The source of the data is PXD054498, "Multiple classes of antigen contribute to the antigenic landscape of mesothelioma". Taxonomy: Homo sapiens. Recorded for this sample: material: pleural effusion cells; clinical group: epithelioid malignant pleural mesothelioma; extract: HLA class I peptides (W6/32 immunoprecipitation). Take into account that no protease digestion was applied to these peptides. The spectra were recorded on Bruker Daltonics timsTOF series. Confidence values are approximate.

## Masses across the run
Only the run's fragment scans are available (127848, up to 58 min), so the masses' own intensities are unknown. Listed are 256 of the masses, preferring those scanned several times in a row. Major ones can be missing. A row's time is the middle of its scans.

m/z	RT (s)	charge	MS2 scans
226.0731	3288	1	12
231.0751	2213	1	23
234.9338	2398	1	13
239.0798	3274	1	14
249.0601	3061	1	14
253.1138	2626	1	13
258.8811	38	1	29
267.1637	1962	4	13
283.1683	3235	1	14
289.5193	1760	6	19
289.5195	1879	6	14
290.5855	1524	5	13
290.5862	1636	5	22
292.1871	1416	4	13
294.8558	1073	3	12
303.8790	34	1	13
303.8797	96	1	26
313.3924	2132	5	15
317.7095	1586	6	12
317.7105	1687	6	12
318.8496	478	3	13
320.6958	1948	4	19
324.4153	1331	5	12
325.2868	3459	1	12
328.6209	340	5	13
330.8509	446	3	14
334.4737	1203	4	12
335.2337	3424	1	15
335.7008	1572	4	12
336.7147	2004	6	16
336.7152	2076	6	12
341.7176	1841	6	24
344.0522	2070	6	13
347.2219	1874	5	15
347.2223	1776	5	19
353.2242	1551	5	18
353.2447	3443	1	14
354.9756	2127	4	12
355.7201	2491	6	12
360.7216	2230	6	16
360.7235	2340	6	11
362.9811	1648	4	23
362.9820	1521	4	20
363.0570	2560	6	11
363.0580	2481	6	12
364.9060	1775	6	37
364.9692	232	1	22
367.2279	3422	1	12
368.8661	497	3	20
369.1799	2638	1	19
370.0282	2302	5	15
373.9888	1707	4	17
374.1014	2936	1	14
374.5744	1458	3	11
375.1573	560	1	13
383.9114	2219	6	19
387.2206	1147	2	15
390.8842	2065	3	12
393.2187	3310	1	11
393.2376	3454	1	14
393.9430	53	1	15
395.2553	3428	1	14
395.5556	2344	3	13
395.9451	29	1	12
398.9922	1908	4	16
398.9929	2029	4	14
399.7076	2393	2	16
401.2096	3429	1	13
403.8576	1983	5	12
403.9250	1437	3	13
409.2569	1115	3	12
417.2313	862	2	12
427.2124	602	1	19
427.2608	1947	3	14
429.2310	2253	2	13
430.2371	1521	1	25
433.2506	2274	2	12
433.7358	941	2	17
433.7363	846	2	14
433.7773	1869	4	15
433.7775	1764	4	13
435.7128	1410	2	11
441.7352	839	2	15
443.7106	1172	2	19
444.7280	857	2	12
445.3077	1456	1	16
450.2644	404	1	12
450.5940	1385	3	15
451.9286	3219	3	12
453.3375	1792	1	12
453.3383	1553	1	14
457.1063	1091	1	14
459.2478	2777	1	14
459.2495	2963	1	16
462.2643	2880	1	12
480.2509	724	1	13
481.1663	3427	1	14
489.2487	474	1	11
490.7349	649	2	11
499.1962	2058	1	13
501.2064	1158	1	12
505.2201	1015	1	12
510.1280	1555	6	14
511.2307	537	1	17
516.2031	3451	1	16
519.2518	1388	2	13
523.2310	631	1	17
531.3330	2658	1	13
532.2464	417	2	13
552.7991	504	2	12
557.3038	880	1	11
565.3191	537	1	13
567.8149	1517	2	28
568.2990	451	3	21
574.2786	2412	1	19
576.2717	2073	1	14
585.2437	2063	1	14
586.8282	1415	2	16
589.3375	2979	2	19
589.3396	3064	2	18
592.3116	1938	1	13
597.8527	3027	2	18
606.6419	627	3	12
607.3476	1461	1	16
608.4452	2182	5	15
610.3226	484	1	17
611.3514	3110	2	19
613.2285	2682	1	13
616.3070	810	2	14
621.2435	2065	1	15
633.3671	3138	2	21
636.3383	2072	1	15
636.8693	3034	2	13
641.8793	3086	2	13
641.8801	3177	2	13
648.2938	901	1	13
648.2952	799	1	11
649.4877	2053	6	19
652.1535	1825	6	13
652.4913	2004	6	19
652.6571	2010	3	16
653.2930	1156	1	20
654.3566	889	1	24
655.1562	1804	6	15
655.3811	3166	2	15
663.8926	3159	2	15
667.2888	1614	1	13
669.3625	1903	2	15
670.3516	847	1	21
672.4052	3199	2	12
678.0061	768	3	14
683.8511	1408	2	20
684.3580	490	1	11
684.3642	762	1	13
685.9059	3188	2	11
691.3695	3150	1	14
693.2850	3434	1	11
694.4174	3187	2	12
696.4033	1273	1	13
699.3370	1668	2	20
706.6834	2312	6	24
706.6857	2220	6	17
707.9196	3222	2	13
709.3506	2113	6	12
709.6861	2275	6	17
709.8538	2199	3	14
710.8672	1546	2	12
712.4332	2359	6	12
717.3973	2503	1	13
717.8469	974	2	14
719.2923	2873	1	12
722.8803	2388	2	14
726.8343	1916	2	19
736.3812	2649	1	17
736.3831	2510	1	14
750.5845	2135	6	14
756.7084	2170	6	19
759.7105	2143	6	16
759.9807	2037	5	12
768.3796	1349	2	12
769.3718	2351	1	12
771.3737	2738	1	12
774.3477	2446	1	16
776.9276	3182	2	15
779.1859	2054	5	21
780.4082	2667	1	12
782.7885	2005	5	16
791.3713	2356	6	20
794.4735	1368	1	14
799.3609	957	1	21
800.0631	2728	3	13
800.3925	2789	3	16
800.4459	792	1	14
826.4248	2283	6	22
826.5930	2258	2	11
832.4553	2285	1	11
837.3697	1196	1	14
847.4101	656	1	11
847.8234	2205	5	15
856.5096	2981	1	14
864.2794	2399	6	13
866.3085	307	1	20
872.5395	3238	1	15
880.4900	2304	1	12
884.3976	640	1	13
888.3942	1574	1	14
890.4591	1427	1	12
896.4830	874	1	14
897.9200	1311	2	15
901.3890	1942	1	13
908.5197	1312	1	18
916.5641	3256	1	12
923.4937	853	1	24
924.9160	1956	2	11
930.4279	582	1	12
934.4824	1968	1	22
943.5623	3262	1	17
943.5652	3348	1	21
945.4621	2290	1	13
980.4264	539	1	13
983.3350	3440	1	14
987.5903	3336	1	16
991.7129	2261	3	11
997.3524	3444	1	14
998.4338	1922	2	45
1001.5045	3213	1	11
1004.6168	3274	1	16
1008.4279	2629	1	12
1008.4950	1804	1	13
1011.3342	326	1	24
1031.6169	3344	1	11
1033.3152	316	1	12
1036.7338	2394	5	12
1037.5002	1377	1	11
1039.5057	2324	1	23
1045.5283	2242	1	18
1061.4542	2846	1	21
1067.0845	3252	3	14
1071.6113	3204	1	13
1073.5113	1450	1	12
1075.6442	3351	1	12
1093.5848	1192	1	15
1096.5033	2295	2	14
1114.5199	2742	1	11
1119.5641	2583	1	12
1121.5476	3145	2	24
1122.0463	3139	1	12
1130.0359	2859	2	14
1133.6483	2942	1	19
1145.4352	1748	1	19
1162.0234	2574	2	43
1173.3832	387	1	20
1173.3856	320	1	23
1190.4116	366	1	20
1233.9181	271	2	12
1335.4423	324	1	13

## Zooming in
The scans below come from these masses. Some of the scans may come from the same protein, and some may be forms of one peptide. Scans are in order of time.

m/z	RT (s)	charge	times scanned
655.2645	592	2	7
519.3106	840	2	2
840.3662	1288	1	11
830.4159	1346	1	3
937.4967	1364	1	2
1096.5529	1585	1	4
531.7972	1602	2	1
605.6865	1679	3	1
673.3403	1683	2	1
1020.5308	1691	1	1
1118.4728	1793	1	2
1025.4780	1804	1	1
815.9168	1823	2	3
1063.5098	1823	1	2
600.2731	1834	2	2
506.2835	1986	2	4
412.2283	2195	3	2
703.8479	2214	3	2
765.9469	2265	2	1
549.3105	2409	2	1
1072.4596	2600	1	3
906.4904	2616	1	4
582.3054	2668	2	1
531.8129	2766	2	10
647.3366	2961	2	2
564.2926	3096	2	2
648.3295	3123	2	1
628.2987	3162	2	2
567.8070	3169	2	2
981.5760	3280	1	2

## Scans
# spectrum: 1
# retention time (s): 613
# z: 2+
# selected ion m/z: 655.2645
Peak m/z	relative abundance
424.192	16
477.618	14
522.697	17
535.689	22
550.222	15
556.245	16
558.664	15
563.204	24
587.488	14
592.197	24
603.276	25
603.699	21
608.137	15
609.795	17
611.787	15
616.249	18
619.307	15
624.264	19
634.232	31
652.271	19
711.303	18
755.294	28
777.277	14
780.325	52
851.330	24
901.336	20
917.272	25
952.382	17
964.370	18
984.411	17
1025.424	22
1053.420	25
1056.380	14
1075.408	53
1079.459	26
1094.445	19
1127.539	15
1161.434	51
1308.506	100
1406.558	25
First choice: no confident match

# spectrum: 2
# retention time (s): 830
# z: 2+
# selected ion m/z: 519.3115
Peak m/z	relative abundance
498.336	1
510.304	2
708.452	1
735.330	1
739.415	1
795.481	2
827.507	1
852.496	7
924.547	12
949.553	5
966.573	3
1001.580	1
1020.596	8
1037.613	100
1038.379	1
First choice: unidentified

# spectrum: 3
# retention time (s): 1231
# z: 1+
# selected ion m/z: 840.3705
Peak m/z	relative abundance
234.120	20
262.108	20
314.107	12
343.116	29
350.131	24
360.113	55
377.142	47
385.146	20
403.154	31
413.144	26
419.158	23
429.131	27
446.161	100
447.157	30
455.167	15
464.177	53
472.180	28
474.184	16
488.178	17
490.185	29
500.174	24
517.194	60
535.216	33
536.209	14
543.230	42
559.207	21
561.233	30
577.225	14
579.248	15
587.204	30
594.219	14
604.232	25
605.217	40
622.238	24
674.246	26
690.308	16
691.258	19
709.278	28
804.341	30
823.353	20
First choice: NFDSASSL [95%]
Protein: tRNA (guanine(27)-N(2))-dimethyltransferase (TRMT1L, Q7Z2T5)
Ions assigned: 579.25 (y(6)); 262.11 (b(2)); 377.14 (b(3)); 464.18 (b(4)); 535.22 (b(5)); 622.24 (b(6)); 709.28 (b(7)); 561.23 (y(6)-H2O); 446.16 (b(4)-H2O); 447.16 (b(4)-NH3); 517.19 (b(5)-H2O); 604.23 (b(6)-H2O); 605.22 (b(6)-NH3); 691.26 (b(7)-H2O); 234.12 (a(2)); 823.35 (p-NH3); 350.13 (internal FDS)

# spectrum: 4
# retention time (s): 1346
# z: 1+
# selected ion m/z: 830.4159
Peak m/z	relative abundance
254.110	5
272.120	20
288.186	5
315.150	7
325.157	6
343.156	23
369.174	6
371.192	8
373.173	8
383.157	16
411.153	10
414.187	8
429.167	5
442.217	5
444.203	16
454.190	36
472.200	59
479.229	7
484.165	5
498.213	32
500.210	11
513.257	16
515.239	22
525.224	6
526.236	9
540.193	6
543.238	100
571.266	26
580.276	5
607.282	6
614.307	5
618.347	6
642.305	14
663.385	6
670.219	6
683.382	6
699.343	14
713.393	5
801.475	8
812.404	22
First choice: AEAEAAVGL [70%] / AEAEAVAVA [30%]
The evidence is split between these peptides.
Protein: Zinc finger protein 574 (ZNF574, Q6ZN55), if the peptide is right
Ions assigned, taking the likeliest candidate: 288.19 (y(3)); 272.12 (b(3)); 472.20 (b(5)); 543.24 (b(6)); 642.31 (b(7)); 699.34 (b(8)); 383.16 (b(4)-H2O); 454.19 (b(5)-H2O); 525.22 (b(6)-H2O); 444.20 (a(5)); 515.24 (a(6)); 614.31 (a(7)); 812.40 (p-H2O); 343.16 (internal AEAA); 371.19 (internal EAAV)

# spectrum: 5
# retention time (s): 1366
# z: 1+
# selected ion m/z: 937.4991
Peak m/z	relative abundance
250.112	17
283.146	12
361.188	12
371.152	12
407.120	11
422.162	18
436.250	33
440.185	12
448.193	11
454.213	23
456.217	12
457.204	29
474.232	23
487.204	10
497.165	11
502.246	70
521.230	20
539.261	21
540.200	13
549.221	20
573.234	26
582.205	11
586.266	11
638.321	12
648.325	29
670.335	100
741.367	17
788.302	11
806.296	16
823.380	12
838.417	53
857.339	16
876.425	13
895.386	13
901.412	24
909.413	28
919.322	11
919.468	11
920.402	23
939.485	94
First choice: VPAPAPDSAL [95%]
Protein: tRNA (guanine(27)-N(2))-dimethyltransferase (TRMT1L, Q7Z2T5)
Ions assigned: 502.25 (y(5)); 670.34 (y(7)); 741.37 (y(8)); 838.42 (y(9)); 436.25 (b(5)); 648.33 (b(7)); 919.47 (p-H2O); 371.15 (internal APDS)

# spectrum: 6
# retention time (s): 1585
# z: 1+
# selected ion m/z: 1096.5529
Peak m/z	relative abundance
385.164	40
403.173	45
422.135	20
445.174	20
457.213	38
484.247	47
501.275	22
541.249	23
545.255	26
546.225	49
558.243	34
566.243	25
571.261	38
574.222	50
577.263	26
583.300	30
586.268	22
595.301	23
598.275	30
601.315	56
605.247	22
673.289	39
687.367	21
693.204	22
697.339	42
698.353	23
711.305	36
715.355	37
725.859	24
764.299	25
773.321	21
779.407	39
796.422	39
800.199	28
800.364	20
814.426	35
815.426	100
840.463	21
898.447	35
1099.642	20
First choice: TETAVVNVTY [99%]
Protein: Insulin-like growth factor 2 mRNA-binding protein 2 (IGF2BP2, Q9Y6M1)
Ions assigned: 595.30 (y(5)); 403.17 (b(4)); 601.32 (b(6)); 715.36 (b(7)); 814.43 (b(8)); 583.30 (b(6)-H2O); 697.34 (b(7)-H2O); 796.42 (b(8)-H2O); 898.45 (b(9)-NH3); 687.37 (a(7)); 698.35 (b(7)-H2O isotope)

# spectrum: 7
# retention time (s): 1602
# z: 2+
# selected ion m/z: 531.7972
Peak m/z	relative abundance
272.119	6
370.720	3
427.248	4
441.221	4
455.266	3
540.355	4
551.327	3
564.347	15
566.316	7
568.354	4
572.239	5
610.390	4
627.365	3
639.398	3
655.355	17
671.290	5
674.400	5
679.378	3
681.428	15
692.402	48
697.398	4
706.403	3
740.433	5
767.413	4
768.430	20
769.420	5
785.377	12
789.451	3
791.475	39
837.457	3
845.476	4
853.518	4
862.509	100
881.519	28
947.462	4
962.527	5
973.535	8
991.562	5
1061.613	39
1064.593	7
First choice: AEAVQRLLY [99%]
Protein: E3 ubiquitin-protein ligase HECTD3 (HECTD3, Q5T447)
Ions assigned: 564.35 (y(4)); 692.40 (y(5)); 791.48 (y(6)); 862.51 (y(7)); 991.56 (y(8)); 272.12 (b(3)); 655.36 (b(6)); 768.43 (b(7)); 881.52 (b(8)); 845.48 (y(7)-NH3); 973.54 (y(8)-H2O); 740.43 (a(7)); 853.52 (a(8)); 455.27 (internal AVQR)

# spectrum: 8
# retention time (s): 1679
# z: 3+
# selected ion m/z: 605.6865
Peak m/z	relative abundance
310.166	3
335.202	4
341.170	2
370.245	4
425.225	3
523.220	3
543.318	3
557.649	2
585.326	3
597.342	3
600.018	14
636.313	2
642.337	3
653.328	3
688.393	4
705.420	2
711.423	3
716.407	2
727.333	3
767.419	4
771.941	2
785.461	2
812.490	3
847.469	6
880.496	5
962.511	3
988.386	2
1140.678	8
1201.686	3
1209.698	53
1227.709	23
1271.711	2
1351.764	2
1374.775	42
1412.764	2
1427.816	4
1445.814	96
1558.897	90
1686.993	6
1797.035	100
First choice: QKIAFSATRTINVPLR [85%]
Protein: Complement C1q subcomponent subunit B (C1QB, P02746)
Ions assigned: 812.49 (y(7)); 1140.68 (y(10)); 1227.71 (y(11)); 1374.78 (y(12)); 1445.81 (y(13)); 1558.90 (y(14)); 1686.99 (y(15)); 370.25 (b(3)); 847.47 (b(8)); 1209.70 (y(11)-H2O); 1427.82 (y(13)-H2O); 600.02 (p-NH3+++)

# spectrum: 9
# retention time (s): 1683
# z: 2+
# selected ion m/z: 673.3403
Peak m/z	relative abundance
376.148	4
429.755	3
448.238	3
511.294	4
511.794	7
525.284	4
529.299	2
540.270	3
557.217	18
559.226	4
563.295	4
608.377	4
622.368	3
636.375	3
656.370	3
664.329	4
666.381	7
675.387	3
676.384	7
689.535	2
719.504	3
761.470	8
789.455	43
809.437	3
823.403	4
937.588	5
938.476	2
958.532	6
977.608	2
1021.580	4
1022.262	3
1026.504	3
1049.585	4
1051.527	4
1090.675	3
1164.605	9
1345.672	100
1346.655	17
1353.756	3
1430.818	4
First choice: RYKDILPYDY [99%]
Protein: Tyrosine-protein phosphatase non-receptor type 22 (PTPN22, Q9Y2R2)
Ions assigned: 557.22 (y(4)); 1026.50 (y(8)); 563.30 (b(4)); 676.38 (b(5)); 789.46 (b(6)); 1049.59 (b(8)); 525.28 (b(8)++); 1164.61 (b(9)); 761.47 (a(6)); 1021.58 (a(8)); 664.33 (p-H2O++); 1345.67 (p); 376.15 (internal PYD); 1346.66 (p isotope)

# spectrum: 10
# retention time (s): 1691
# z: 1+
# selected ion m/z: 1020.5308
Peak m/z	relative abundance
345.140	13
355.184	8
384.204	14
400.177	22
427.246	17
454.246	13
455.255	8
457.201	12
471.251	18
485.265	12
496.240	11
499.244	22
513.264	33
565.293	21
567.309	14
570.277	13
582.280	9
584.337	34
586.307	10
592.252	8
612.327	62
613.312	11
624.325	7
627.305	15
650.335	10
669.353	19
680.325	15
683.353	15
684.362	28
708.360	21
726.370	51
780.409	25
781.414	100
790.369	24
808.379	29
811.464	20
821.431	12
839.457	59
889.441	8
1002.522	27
First choice: IVQDGVGGLY [99%]
Protein: Semaphorin-4A (SEMA4A, Q9H3S1)
Ions assigned: 565.29 (y(6)); 680.33 (y(7)); 808.38 (y(8)); 513.26 (b(5)); 612.33 (b(6)); 669.35 (b(7)); 726.37 (b(8)); 839.46 (b(9)); 790.37 (y(8)-H2O); 889.44 (y(9)-H2O); 496.24 (b(5)-NH3); 708.36 (b(8)-H2O); 485.27 (a(5)); 584.34 (a(6)); 811.46 (a(9)); 1002.52 (p-H2O); 400.18 (internal VQDG)

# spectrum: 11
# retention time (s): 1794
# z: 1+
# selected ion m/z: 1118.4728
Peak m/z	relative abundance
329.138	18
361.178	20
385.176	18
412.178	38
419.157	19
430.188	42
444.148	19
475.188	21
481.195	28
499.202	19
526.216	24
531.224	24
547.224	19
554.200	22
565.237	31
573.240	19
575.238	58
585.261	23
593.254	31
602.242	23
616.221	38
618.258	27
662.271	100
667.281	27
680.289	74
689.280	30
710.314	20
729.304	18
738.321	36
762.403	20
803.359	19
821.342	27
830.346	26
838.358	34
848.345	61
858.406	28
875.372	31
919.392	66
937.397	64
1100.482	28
First choice: AEQTYSWAY [98%]
Protein: Signal peptide peptidase-like 3 (SPPL3, Q8TCT6)
Ions assigned: 526.22 (y(4)); 689.28 (y(5)); 329.14 (b(3)); 430.19 (b(4)); 593.25 (b(5)); 680.29 (b(6)); 937.40 (b(8)); 412.18 (b(4)-H2O); 575.24 (b(5)-H2O); 662.27 (b(6)-H2O); 848.35 (b(7)-H2O); 919.39 (b(8)-H2O); 1100.48 (p-H2O)

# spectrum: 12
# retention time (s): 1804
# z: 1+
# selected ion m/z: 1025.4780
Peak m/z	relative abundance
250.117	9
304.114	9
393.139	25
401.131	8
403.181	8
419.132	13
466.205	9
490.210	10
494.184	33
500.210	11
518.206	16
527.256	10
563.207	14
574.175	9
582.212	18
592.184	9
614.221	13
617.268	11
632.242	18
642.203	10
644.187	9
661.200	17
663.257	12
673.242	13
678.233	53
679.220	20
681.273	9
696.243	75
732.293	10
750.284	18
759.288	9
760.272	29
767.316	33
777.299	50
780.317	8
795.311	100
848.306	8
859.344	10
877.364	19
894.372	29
First choice: NYDTSDVVL [99%]
Protein: V-type proton ATPase catalytic subunit A (ATP6V1A, P38606)
Ions assigned: 393.14 (b(3)); 494.18 (b(4)); 696.24 (b(6)); 795.31 (b(7)); 894.37 (b(8)); 563.21 (b(5)-H2O); 678.23 (b(6)-H2O); 679.22 (b(6)-NH3); 777.30 (b(7)-H2O); 877.36 (b(8)-NH3); 250.12 (a(2)); 767.32 (a(7)); 304.11 (internal DTS); 403.18 (internal TSDV); 419.13 (internal DTSD)

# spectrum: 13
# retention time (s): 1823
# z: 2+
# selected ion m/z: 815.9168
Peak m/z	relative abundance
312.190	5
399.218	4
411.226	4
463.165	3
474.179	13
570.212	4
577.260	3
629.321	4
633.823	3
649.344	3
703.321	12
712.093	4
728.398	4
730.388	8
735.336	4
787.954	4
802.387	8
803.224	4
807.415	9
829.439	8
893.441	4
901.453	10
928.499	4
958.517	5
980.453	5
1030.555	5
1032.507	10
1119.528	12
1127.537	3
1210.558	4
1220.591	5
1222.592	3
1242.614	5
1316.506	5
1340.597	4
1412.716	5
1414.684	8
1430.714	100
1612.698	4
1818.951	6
First choice: VTPLTSMVVTKPDDQ [75%] / VTPLTSMVVTKPEDN [20%]
The evidence is split between these peptides.
Protein: Inter-alpha-trypsin inhibitor heavy chain H4 (ITIH4, Q14624), if the peptide is right
Ions assigned, taking the likeliest candidate: 474.18 (y(4)); 703.32 (y(6)); 802.39 (y(7)); 901.45 (y(8)); 1032.51 (y(9)); 1119.53 (y(10)); 1220.59 (y(11)); 1430.71 (y(13)); 730.39 (b(7)); 829.44 (b(8)); 928.50 (b(9)); 1412.72 (y(13)-H2O); 807.42 (p-NH3++); 312.19 (internal TPL); 399.22 (internal PLTS); 629.32 (internal PLTSMV)

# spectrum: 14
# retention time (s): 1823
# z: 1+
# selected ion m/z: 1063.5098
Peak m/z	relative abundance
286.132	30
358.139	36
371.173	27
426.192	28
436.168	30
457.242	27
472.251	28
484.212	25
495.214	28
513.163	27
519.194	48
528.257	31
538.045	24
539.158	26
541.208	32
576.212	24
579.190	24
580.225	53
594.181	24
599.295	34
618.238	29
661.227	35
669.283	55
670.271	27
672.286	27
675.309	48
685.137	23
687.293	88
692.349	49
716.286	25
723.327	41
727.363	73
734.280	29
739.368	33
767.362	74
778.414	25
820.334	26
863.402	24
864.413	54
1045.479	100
First choice: AEGIIDQGGGF [85%]
Protein: E3 ubiquitin-protein ligase HECTD3 (HECTD3, Q5T447)
Ions assigned: 580.23 (y(6)); 863.40 (y(9)); 599.30 (b(6)); 727.36 (b(7)); 675.31 (y(7)-H2O); 767.36 (b(8)-NH3); 1045.48 (p-H2O); 358.14 (internal DQGG)

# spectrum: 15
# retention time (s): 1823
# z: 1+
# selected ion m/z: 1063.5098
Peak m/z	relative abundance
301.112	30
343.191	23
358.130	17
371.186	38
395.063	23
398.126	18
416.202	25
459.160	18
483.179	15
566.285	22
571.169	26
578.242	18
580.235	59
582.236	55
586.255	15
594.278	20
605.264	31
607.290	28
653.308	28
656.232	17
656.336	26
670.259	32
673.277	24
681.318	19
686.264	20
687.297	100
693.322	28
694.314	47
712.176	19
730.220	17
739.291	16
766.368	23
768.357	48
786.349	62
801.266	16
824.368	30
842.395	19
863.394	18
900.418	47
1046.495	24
First choice: AEGIIDQGGGF [80%]
Protein: E3 ubiquitin-protein ligase HECTD3 (HECTD3, Q5T447), if the peptide is right
Ions assigned: 580.24 (y(6)); 693.32 (y(7)); 863.39 (y(9)); 371.19 (b(4)); 766.37 (b(8)-H2O); 824.37 (b(9)-NH3); 1046.50 (p-NH3)

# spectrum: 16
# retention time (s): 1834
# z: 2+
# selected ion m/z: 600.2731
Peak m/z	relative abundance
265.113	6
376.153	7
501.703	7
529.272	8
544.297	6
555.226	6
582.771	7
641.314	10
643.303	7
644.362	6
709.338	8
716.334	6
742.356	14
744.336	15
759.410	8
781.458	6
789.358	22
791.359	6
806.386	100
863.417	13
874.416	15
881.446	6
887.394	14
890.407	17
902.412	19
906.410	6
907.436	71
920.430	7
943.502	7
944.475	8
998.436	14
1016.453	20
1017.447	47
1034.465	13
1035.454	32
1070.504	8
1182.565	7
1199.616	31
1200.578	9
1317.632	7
First choice: EYTPRSWNF [99%]
Protein: Sphingomyelin synthase-related protein 1 (SAMD8, Q96LT4)
Ions assigned: 709.34 (y(5)); 806.39 (y(6)); 907.44 (y(7)); 1070.50 (y(8)); 920.43 (b(7)); 1034.47 (b(8)); 789.36 (y(6)-NH3); 890.41 (y(7)-NH3); 376.15 (b(3)-H2O); 716.33 (b(6)-H2O); 902.41 (b(7)-H2O); 1016.45 (b(8)-H2O); 1017.45 (b(8)-NH3); 265.11 (a(2)); 641.31 (internal PRSWN)

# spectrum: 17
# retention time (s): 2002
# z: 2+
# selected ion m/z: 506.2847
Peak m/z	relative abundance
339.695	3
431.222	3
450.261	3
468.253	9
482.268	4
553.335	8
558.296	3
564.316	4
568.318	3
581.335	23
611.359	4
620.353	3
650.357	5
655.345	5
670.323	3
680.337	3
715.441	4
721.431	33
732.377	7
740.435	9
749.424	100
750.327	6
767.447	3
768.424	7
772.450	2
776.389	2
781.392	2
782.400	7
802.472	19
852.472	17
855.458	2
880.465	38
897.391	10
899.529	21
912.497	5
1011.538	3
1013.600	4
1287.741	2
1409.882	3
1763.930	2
First choice: VPRDIPAML [99%]
Protein: Protein YIPF3 (YIPF3, Q9GZM5)
Ions assigned: 912.50 (y(8)); 468.25 (b(4)); 581.34 (b(5)); 339.70 (b(6)++); 749.42 (b(7)); 880.47 (b(8)); 564.32 (b(5)-NH3); 553.34 (a(5)); 721.43 (a(7)); 852.47 (a(8)); 482.27 (internal PRDI); 650.36 (internal PRDIPA)

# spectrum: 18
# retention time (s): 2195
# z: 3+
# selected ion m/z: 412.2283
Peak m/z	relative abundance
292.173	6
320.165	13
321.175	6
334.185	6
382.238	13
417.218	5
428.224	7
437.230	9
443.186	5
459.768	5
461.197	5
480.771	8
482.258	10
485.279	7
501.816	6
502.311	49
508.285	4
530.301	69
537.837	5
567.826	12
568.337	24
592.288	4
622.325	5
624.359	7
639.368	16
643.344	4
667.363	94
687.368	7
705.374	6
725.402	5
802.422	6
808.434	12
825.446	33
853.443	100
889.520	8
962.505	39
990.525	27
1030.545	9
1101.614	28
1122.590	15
First choice: RYPIHWHLL [99%]
Protein: Fibrocystin-L (PKHD1L1, Q86WI1)
Ions assigned: 382.24 (y(3)); 568.34 (y(4)); 705.37 (y(5)); 320.17 (b(2)); 417.22 (b(3)); 530.30 (b(4)); 667.36 (b(5)); 334.19 (b(5)++); 853.44 (b(6)); 990.53 (b(7)); 292.17 (a(2)); 502.31 (a(4)); 639.37 (a(5)); 825.45 (a(6)); 962.51 (a(7)); 437.23 (internal IHW); 461.20 (internal HWH)

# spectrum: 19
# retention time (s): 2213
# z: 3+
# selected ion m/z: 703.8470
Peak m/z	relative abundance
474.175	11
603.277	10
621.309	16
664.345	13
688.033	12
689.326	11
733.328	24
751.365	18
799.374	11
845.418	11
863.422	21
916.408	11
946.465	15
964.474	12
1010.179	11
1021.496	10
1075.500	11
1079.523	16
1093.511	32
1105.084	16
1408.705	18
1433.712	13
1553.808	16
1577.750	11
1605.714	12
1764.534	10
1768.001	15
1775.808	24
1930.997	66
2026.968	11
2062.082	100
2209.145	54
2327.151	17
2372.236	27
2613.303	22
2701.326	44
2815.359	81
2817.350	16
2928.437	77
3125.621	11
First choice: unknown

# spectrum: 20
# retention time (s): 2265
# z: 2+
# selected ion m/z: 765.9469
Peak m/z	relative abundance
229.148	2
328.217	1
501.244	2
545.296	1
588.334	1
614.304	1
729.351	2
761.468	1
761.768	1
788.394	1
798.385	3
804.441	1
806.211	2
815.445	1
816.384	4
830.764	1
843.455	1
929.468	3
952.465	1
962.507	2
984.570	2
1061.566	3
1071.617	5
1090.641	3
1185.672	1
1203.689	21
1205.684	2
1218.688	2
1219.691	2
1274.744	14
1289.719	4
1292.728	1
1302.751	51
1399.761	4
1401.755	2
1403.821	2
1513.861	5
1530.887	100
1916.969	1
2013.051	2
First choice: KIAFSATRTINVPL [99%]
Protein: Complement C1q subcomponent subunit B (C1QB, P02746)
Ions assigned: 229.15 (y(2)); 328.22 (y(3)); 984.57 (y(9)); 1071.62 (y(10)); 1218.69 (y(11)); 1289.72 (y(12)); 1203.69 (b(11)); 1302.75 (b(12)); 1399.76 (b(13)); 1185.67 (b(11)-H2O); 1274.74 (a(12)); 1530.89 (p); 1219.69 (y(11) isotope)

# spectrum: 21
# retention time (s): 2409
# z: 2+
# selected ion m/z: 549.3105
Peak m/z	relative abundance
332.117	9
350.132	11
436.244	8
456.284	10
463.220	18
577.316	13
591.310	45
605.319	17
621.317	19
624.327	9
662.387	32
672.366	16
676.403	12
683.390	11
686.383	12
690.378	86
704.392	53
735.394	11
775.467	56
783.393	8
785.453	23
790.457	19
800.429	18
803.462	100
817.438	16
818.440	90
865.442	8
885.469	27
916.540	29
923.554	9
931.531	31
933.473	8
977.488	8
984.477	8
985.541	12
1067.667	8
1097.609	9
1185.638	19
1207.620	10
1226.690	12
First choice: IVKDSFLLY [95%]
Protein: Phospholipase D1 (PLD1, Q13393)
Ions assigned: 885.47 (y(7)); 456.28 (b(4)); 690.38 (b(6)); 803.46 (b(7)); 916.54 (b(8)); 624.33 (y(5)-H2O); 672.37 (b(6)-H2O); 785.45 (b(7)-H2O); 662.39 (a(6)); 775.47 (a(7)); 1097.61 (p); 332.12 (internal DSF-H2O); 350.13 (internal DSF); 463.22 (internal DSFL)

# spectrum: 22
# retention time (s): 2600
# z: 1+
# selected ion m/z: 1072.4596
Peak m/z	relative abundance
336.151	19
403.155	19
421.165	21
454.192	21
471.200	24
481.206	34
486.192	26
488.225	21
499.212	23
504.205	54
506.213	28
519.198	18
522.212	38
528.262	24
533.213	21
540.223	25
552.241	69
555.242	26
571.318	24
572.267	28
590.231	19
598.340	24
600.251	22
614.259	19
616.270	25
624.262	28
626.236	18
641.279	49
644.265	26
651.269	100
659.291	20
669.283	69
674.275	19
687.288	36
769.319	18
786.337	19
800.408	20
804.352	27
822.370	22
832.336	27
First choice: SYTSTFYGF [90%]
Protein: Fibrocystin-L (PKHD1L1, Q86WI1)
Ions assigned: 822.37 (y(7)); 540.22 (b(5)); 687.29 (b(6)); 616.27 (y(5)-H2O); 804.35 (y(7)-H2O); 421.17 (b(4)-H2O); 522.21 (b(5)-H2O); 669.28 (b(6)-H2O); 832.34 (b(7)-H2O); 336.15 (internal STF); 499.21 (internal STFY)

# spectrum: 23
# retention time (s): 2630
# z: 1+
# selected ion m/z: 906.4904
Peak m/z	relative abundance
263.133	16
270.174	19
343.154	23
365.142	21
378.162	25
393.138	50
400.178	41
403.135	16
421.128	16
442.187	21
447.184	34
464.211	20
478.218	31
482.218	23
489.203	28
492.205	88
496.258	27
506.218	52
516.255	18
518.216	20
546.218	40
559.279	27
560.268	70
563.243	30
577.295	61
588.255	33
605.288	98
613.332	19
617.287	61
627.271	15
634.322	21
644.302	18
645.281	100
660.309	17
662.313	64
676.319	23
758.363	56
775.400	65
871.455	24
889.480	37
First choice: VYDNIGIL [95%]
Protein: Large ribosomal subunit protein mL51 (MRPL51, Q4U2R6)
Ions assigned: 263.13 (b(2)); 378.16 (b(3)); 492.21 (b(4)); 605.29 (b(5)); 662.31 (b(6)); 775.40 (b(7)); 588.26 (b(5)-NH3); 644.30 (b(6)-H2O); 645.28 (b(6)-NH3); 758.36 (b(7)-NH3); 464.21 (a(4)); 577.30 (a(5)); 634.32 (a(6)); 889.48 (p-NH3); 343.15 (internal DNI); 393.14 (internal YDN); 400.18 (internal DNIG); 506.22 (internal YDNI)

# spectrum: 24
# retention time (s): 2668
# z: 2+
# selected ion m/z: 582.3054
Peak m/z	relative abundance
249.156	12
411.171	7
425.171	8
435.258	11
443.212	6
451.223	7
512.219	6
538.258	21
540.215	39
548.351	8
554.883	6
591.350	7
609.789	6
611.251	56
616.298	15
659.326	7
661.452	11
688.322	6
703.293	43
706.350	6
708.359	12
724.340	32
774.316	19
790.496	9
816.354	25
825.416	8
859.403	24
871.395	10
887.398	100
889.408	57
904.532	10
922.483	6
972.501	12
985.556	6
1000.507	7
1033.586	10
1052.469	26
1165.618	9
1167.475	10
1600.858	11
First choice: MENQLILRF [75%] / GLAPFSFPQVT [5%]
The evidence is split between these peptides.
Protein: Zinc finger protein 841 (ZNF841, Q6ZN19), if the peptide is right
Ions assigned, taking the likeliest candidate: 435.26 (y(3)); 548.35 (y(4)); 661.45 (y(5)); 616.30 (b(5)); 825.42 (b(7)-NH3)

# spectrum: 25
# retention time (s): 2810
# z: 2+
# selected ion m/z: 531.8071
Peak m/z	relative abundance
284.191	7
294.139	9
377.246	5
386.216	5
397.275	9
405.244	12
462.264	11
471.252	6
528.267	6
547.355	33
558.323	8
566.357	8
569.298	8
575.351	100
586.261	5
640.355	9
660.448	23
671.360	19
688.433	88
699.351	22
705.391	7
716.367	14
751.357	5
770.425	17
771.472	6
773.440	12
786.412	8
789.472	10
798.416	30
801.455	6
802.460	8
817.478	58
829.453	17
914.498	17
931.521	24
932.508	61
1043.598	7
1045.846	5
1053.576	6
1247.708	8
First choice: KYLGLLENL [99%]
Protein: Unconventional myosin-Ic (MYO1C, O00159)
Ions assigned: 405.24 (b(3)); 462.26 (b(4)); 575.35 (b(5)); 688.43 (b(6)); 817.48 (b(7)); 931.52 (b(8)); 471.25 (y(4)-NH3); 640.36 (y(6)-H2O); 558.32 (b(5)-NH3); 914.50 (b(8)-NH3); 377.25 (a(3)); 547.36 (a(5)); 660.45 (a(6)); 789.47 (a(7)); 284.19 (internal LGL); 397.28 (internal LGLL)

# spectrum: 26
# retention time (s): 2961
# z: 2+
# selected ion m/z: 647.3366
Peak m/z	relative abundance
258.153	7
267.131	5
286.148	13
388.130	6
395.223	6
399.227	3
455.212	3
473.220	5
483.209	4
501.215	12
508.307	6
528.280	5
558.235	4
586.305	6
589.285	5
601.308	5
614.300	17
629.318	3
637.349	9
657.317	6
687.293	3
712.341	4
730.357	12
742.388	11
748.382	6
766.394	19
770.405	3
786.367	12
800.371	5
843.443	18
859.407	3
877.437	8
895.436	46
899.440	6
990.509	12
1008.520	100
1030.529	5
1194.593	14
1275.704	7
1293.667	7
First choice: VWLEEELKTF [99%]
Protein: ATP-binding cassette sub-family F member 2 (ABCF2, Q9UG63)
Ions assigned: 267.13 (y(2)); 395.22 (y(3)); 508.31 (y(4)); 637.35 (y(5)); 766.39 (y(6)); 895.44 (y(7)); 1008.52 (y(8)); 1194.59 (y(9)); 286.15 (b(2)); 399.23 (b(3)); 528.28 (b(4)); 657.32 (b(5)); 786.37 (b(6)); 899.44 (b(7)); 748.38 (y(6)-H2O); 877.44 (y(7)-H2O); 990.51 (y(8)-H2O); 589.29 (y(9)-NH3++); 258.15 (a(2)); 629.32 (a(5)); 1293.67 (p); 388.13 (internal EEE); 501.22 (internal LEEE)

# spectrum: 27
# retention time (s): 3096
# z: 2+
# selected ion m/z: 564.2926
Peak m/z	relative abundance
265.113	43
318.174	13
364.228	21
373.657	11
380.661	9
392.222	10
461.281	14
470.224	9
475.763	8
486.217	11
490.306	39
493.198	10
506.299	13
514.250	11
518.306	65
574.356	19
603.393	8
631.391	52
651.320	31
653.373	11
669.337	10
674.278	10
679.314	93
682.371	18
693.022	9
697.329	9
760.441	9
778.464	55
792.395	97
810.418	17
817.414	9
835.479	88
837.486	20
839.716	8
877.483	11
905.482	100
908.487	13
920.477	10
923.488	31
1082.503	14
First choice: EYGPIHILW [99%]
Protein: Sorting nexin-7 (SNX7, Q9UNH6)
Ions assigned: 318.17 (y(2)); 778.46 (y(6)); 835.48 (y(7)); 697.33 (b(6)); 810.42 (b(7)); 923.49 (b(8)); 679.31 (b(6)-H2O); 792.40 (b(7)-H2O); 905.48 (b(8)-H2O); 265.11 (a(2)); 669.34 (a(6)); 364.23 (internal IHI); 461.28 (internal PIHI)

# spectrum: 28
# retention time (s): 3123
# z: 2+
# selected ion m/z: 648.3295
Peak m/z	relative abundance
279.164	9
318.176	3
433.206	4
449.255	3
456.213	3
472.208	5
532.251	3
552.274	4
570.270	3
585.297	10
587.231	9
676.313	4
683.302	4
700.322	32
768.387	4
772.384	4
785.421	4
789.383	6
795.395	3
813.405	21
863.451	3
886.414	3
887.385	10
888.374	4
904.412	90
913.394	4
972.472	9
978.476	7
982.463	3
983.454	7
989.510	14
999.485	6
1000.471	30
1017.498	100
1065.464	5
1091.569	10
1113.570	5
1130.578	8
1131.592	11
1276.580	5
First choice: GFLDKNNDLLF [99%]
Protein: Unconventional myosin-Ic (MYO1C, O00159)
Ions assigned: 279.16 (y(2)); 863.45 (y(7)); 978.48 (y(8)); 1091.57 (y(9)); 318.18 (b(3)); 433.21 (b(4)); 789.38 (b(7)); 904.41 (b(8)); 1017.50 (b(9)); 1130.58 (b(10)); 886.41 (b(8)-H2O); 887.39 (b(8)-NH3); 999.49 (b(9)-H2O); 1000.47 (b(9)-NH3); 1113.57 (b(10)-NH3); 989.51 (a(9)); 472.21 (internal DKNN); 888.37 (b(8)-NH3 isotope)

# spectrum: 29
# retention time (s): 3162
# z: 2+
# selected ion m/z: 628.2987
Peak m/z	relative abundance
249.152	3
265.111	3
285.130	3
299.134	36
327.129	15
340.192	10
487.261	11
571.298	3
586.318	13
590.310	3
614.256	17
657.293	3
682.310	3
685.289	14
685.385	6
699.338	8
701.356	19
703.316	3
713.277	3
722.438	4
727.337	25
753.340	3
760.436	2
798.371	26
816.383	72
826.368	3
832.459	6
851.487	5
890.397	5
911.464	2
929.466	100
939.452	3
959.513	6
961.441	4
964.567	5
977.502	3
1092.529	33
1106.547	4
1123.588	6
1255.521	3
First choice: YYIDDVFHAL [99%]
Protein: GTP-binding protein Rit1 (RIT1, Q92963)
Ions assigned: 340.19 (y(3)); 487.26 (y(4)); 586.32 (y(5)); 701.36 (y(6)); 816.38 (y(7)); 929.47 (y(8)); 1092.53 (y(9)); 327.13 (b(2)); 798.37 (y(7)-H2O); 911.46 (y(8)-H2O); 299.13 (a(2)); 285.13 (internal FH)

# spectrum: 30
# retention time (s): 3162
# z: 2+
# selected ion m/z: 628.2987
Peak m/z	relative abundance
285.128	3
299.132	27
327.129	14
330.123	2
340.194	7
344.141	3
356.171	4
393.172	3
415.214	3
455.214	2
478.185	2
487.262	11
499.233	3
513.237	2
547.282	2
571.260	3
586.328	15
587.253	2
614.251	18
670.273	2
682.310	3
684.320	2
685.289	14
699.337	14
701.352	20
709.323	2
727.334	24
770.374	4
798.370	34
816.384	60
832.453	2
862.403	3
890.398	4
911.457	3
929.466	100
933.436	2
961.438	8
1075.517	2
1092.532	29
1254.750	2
The same precursor as scan 29 and at about the same time. Recurring here: scan 29's b(2), y(3), y(4), y(5), y(6), y(7), y(8) and y(9).
First choice: YYIDDVFHAL [99%]
Protein: GTP-binding protein Rit1 (RIT1, Q92963)
Ions assigned: 340.19 (y(3)); 487.26 (y(4)); 586.33 (y(5)); 701.35 (y(6)); 816.38 (y(7)); 929.47 (y(8)); 1092.53 (y(9)); 327.13 (b(2)); 670.27 (b(5)); 798.37 (y(7)-H2O); 911.46 (y(8)-H2O); 299.13 (a(2)); 285.13 (internal FH); 330.12 (internal DDV); 344.14 (internal IDD); 356.17 (internal FHA); 499.23 (internal DVFH)

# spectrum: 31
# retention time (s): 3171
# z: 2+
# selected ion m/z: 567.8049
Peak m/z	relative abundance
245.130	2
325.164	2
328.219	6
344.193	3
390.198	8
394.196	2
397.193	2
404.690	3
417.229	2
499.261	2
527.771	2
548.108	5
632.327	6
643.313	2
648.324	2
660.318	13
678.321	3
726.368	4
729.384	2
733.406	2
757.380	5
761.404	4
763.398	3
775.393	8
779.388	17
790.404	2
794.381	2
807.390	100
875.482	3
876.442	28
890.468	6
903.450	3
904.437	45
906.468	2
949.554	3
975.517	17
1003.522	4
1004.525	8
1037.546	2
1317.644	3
First choice: PYRGWFPVI [99%]
Protein: Peroxisomal membrane protein PMP34 (SLC25A17, O43808)
Ions assigned: 328.22 (y(3)); 1037.55 (y(8)); 660.32 (b(5)); 807.39 (b(6)); 904.44 (b(7)); 632.33 (a(5)); 779.39 (a(6)); 876.44 (a(7)); 245.13 (internal FP); 344.19 (internal FPV)

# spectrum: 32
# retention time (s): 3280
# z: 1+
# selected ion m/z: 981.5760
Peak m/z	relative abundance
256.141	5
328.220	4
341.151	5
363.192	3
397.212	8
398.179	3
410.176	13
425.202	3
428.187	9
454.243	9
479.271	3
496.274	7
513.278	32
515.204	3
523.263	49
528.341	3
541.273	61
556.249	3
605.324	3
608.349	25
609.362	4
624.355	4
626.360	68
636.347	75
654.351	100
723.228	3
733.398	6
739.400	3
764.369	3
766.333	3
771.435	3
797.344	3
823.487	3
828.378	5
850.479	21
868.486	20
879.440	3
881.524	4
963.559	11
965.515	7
First choice: IPWGSIPVL [99%]
Protein: Complement C1q subcomponent subunit B (C1QB, P02746)
Ions assigned: 328.22 (y(3)); 528.34 (y(5)); 771.44 (y(7)); 868.49 (y(8)); 397.21 (b(3)); 454.24 (b(4)); 541.27 (b(5)); 654.35 (b(6)); 850.48 (b(8)); 523.26 (b(5)-H2O); 636.35 (b(6)-H2O); 733.40 (b(7)-H2O); 513.28 (a(5)); 626.36 (a(6)); 963.56 (p-H2O); 428.19 (internal PWGS)

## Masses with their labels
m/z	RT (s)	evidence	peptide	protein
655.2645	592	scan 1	not assigned	-
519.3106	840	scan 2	not assigned	-
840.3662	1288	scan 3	NFDSASSL	TRMT1L
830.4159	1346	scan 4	AEAEAAVGL (uncertain)	ZNF574, if the peptide is right
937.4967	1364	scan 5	VPAPAPDSAL	TRMT1L
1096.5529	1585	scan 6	TETAVVNVTY	IGF2BP2
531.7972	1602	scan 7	AEAVQRLLY	HECTD3
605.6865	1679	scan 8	QKIAFSATRTINVPLR	C1QB
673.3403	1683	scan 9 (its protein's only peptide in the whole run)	RYKDILPYDY	PTPN22 (rests on one peptide)
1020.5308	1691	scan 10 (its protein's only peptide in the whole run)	IVQDGVGGLY	SEMA4A (rests on one peptide)
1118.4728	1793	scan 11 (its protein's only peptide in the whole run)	AEQTYSWAY	SPPL3 (rests on one peptide)
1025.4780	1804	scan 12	NYDTSDVVL	ATP6V1A
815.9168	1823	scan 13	VTPLTSMVVTKPDDQ (uncertain)	ITIH4, if the peptide is right
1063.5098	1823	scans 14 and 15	AEGIIDQGGGF	HECTD3
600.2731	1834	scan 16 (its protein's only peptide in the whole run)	EYTPRSWNF	SAMD8 (rests on one peptide)
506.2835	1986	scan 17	VPRDIPAML	YIPF3
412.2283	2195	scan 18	RYPIHWHLL	PKHD1L1
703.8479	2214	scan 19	not assigned	-
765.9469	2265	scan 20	KIAFSATRTINVPL	C1QB
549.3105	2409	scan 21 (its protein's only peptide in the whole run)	IVKDSFLLY	PLD1 (rests on one peptide)
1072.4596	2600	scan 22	SYTSTFYGF	PKHD1L1
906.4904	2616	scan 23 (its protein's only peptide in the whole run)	VYDNIGIL	MRPL51 (rests on one peptide)
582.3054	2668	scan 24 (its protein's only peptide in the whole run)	MENQLILRF (uncertain)	ZNF841, if the peptide is right (rests on one peptide)
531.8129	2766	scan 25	KYLGLLENL	MYO1C
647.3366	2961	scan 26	VWLEEELKTF	ABCF2
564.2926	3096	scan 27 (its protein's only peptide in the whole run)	EYGPIHILW	SNX7 (rests on one peptide)
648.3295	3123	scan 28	GFLDKNNDLLF	MYO1C
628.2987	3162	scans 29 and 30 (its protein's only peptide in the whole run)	YYIDDVFHAL	RIT1 (rests on one peptide)
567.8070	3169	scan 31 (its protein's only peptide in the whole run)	PYRGWFPVI	SLC25A17 (rests on one peptide)
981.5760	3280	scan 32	IPWGSIPVL	C1QB

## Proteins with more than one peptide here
- Scans 3 and 5: 2 peptides of tRNA (guanine(27)-N(2))-dimethyltransferase (TRMT1L, Q7Z2T5). These scans cover residues 34-43 and 101-108 of its 733 residues.
- Scans 7 and 14: 2 peptides of E3 ubiquitin-protein ligase HECTD3 (HECTD3, Q5T447). These scans cover residues 201-209 and 534-544 of its 861 residues. Scan 15 may belong here too.
- Scans 8, 20 and 32: 3 peptides of Complement C1q subcomponent subunit B (C1QB, P02746). These scans cover residues 5-13 and 120-135 of its 253 residues.
- Scans 18 and 22: 2 peptides of Fibrocystin-L (PKHD1L1, Q86WI1). These scans cover residues 2473-2481 and 2910-2918 of its 4243 residues.
- Scans 25 and 28: 2 peptides of Unconventional myosin-Ic (MYO1C, O00159). These scans cover residues 557-567 and 647-655 of its 1063 residues.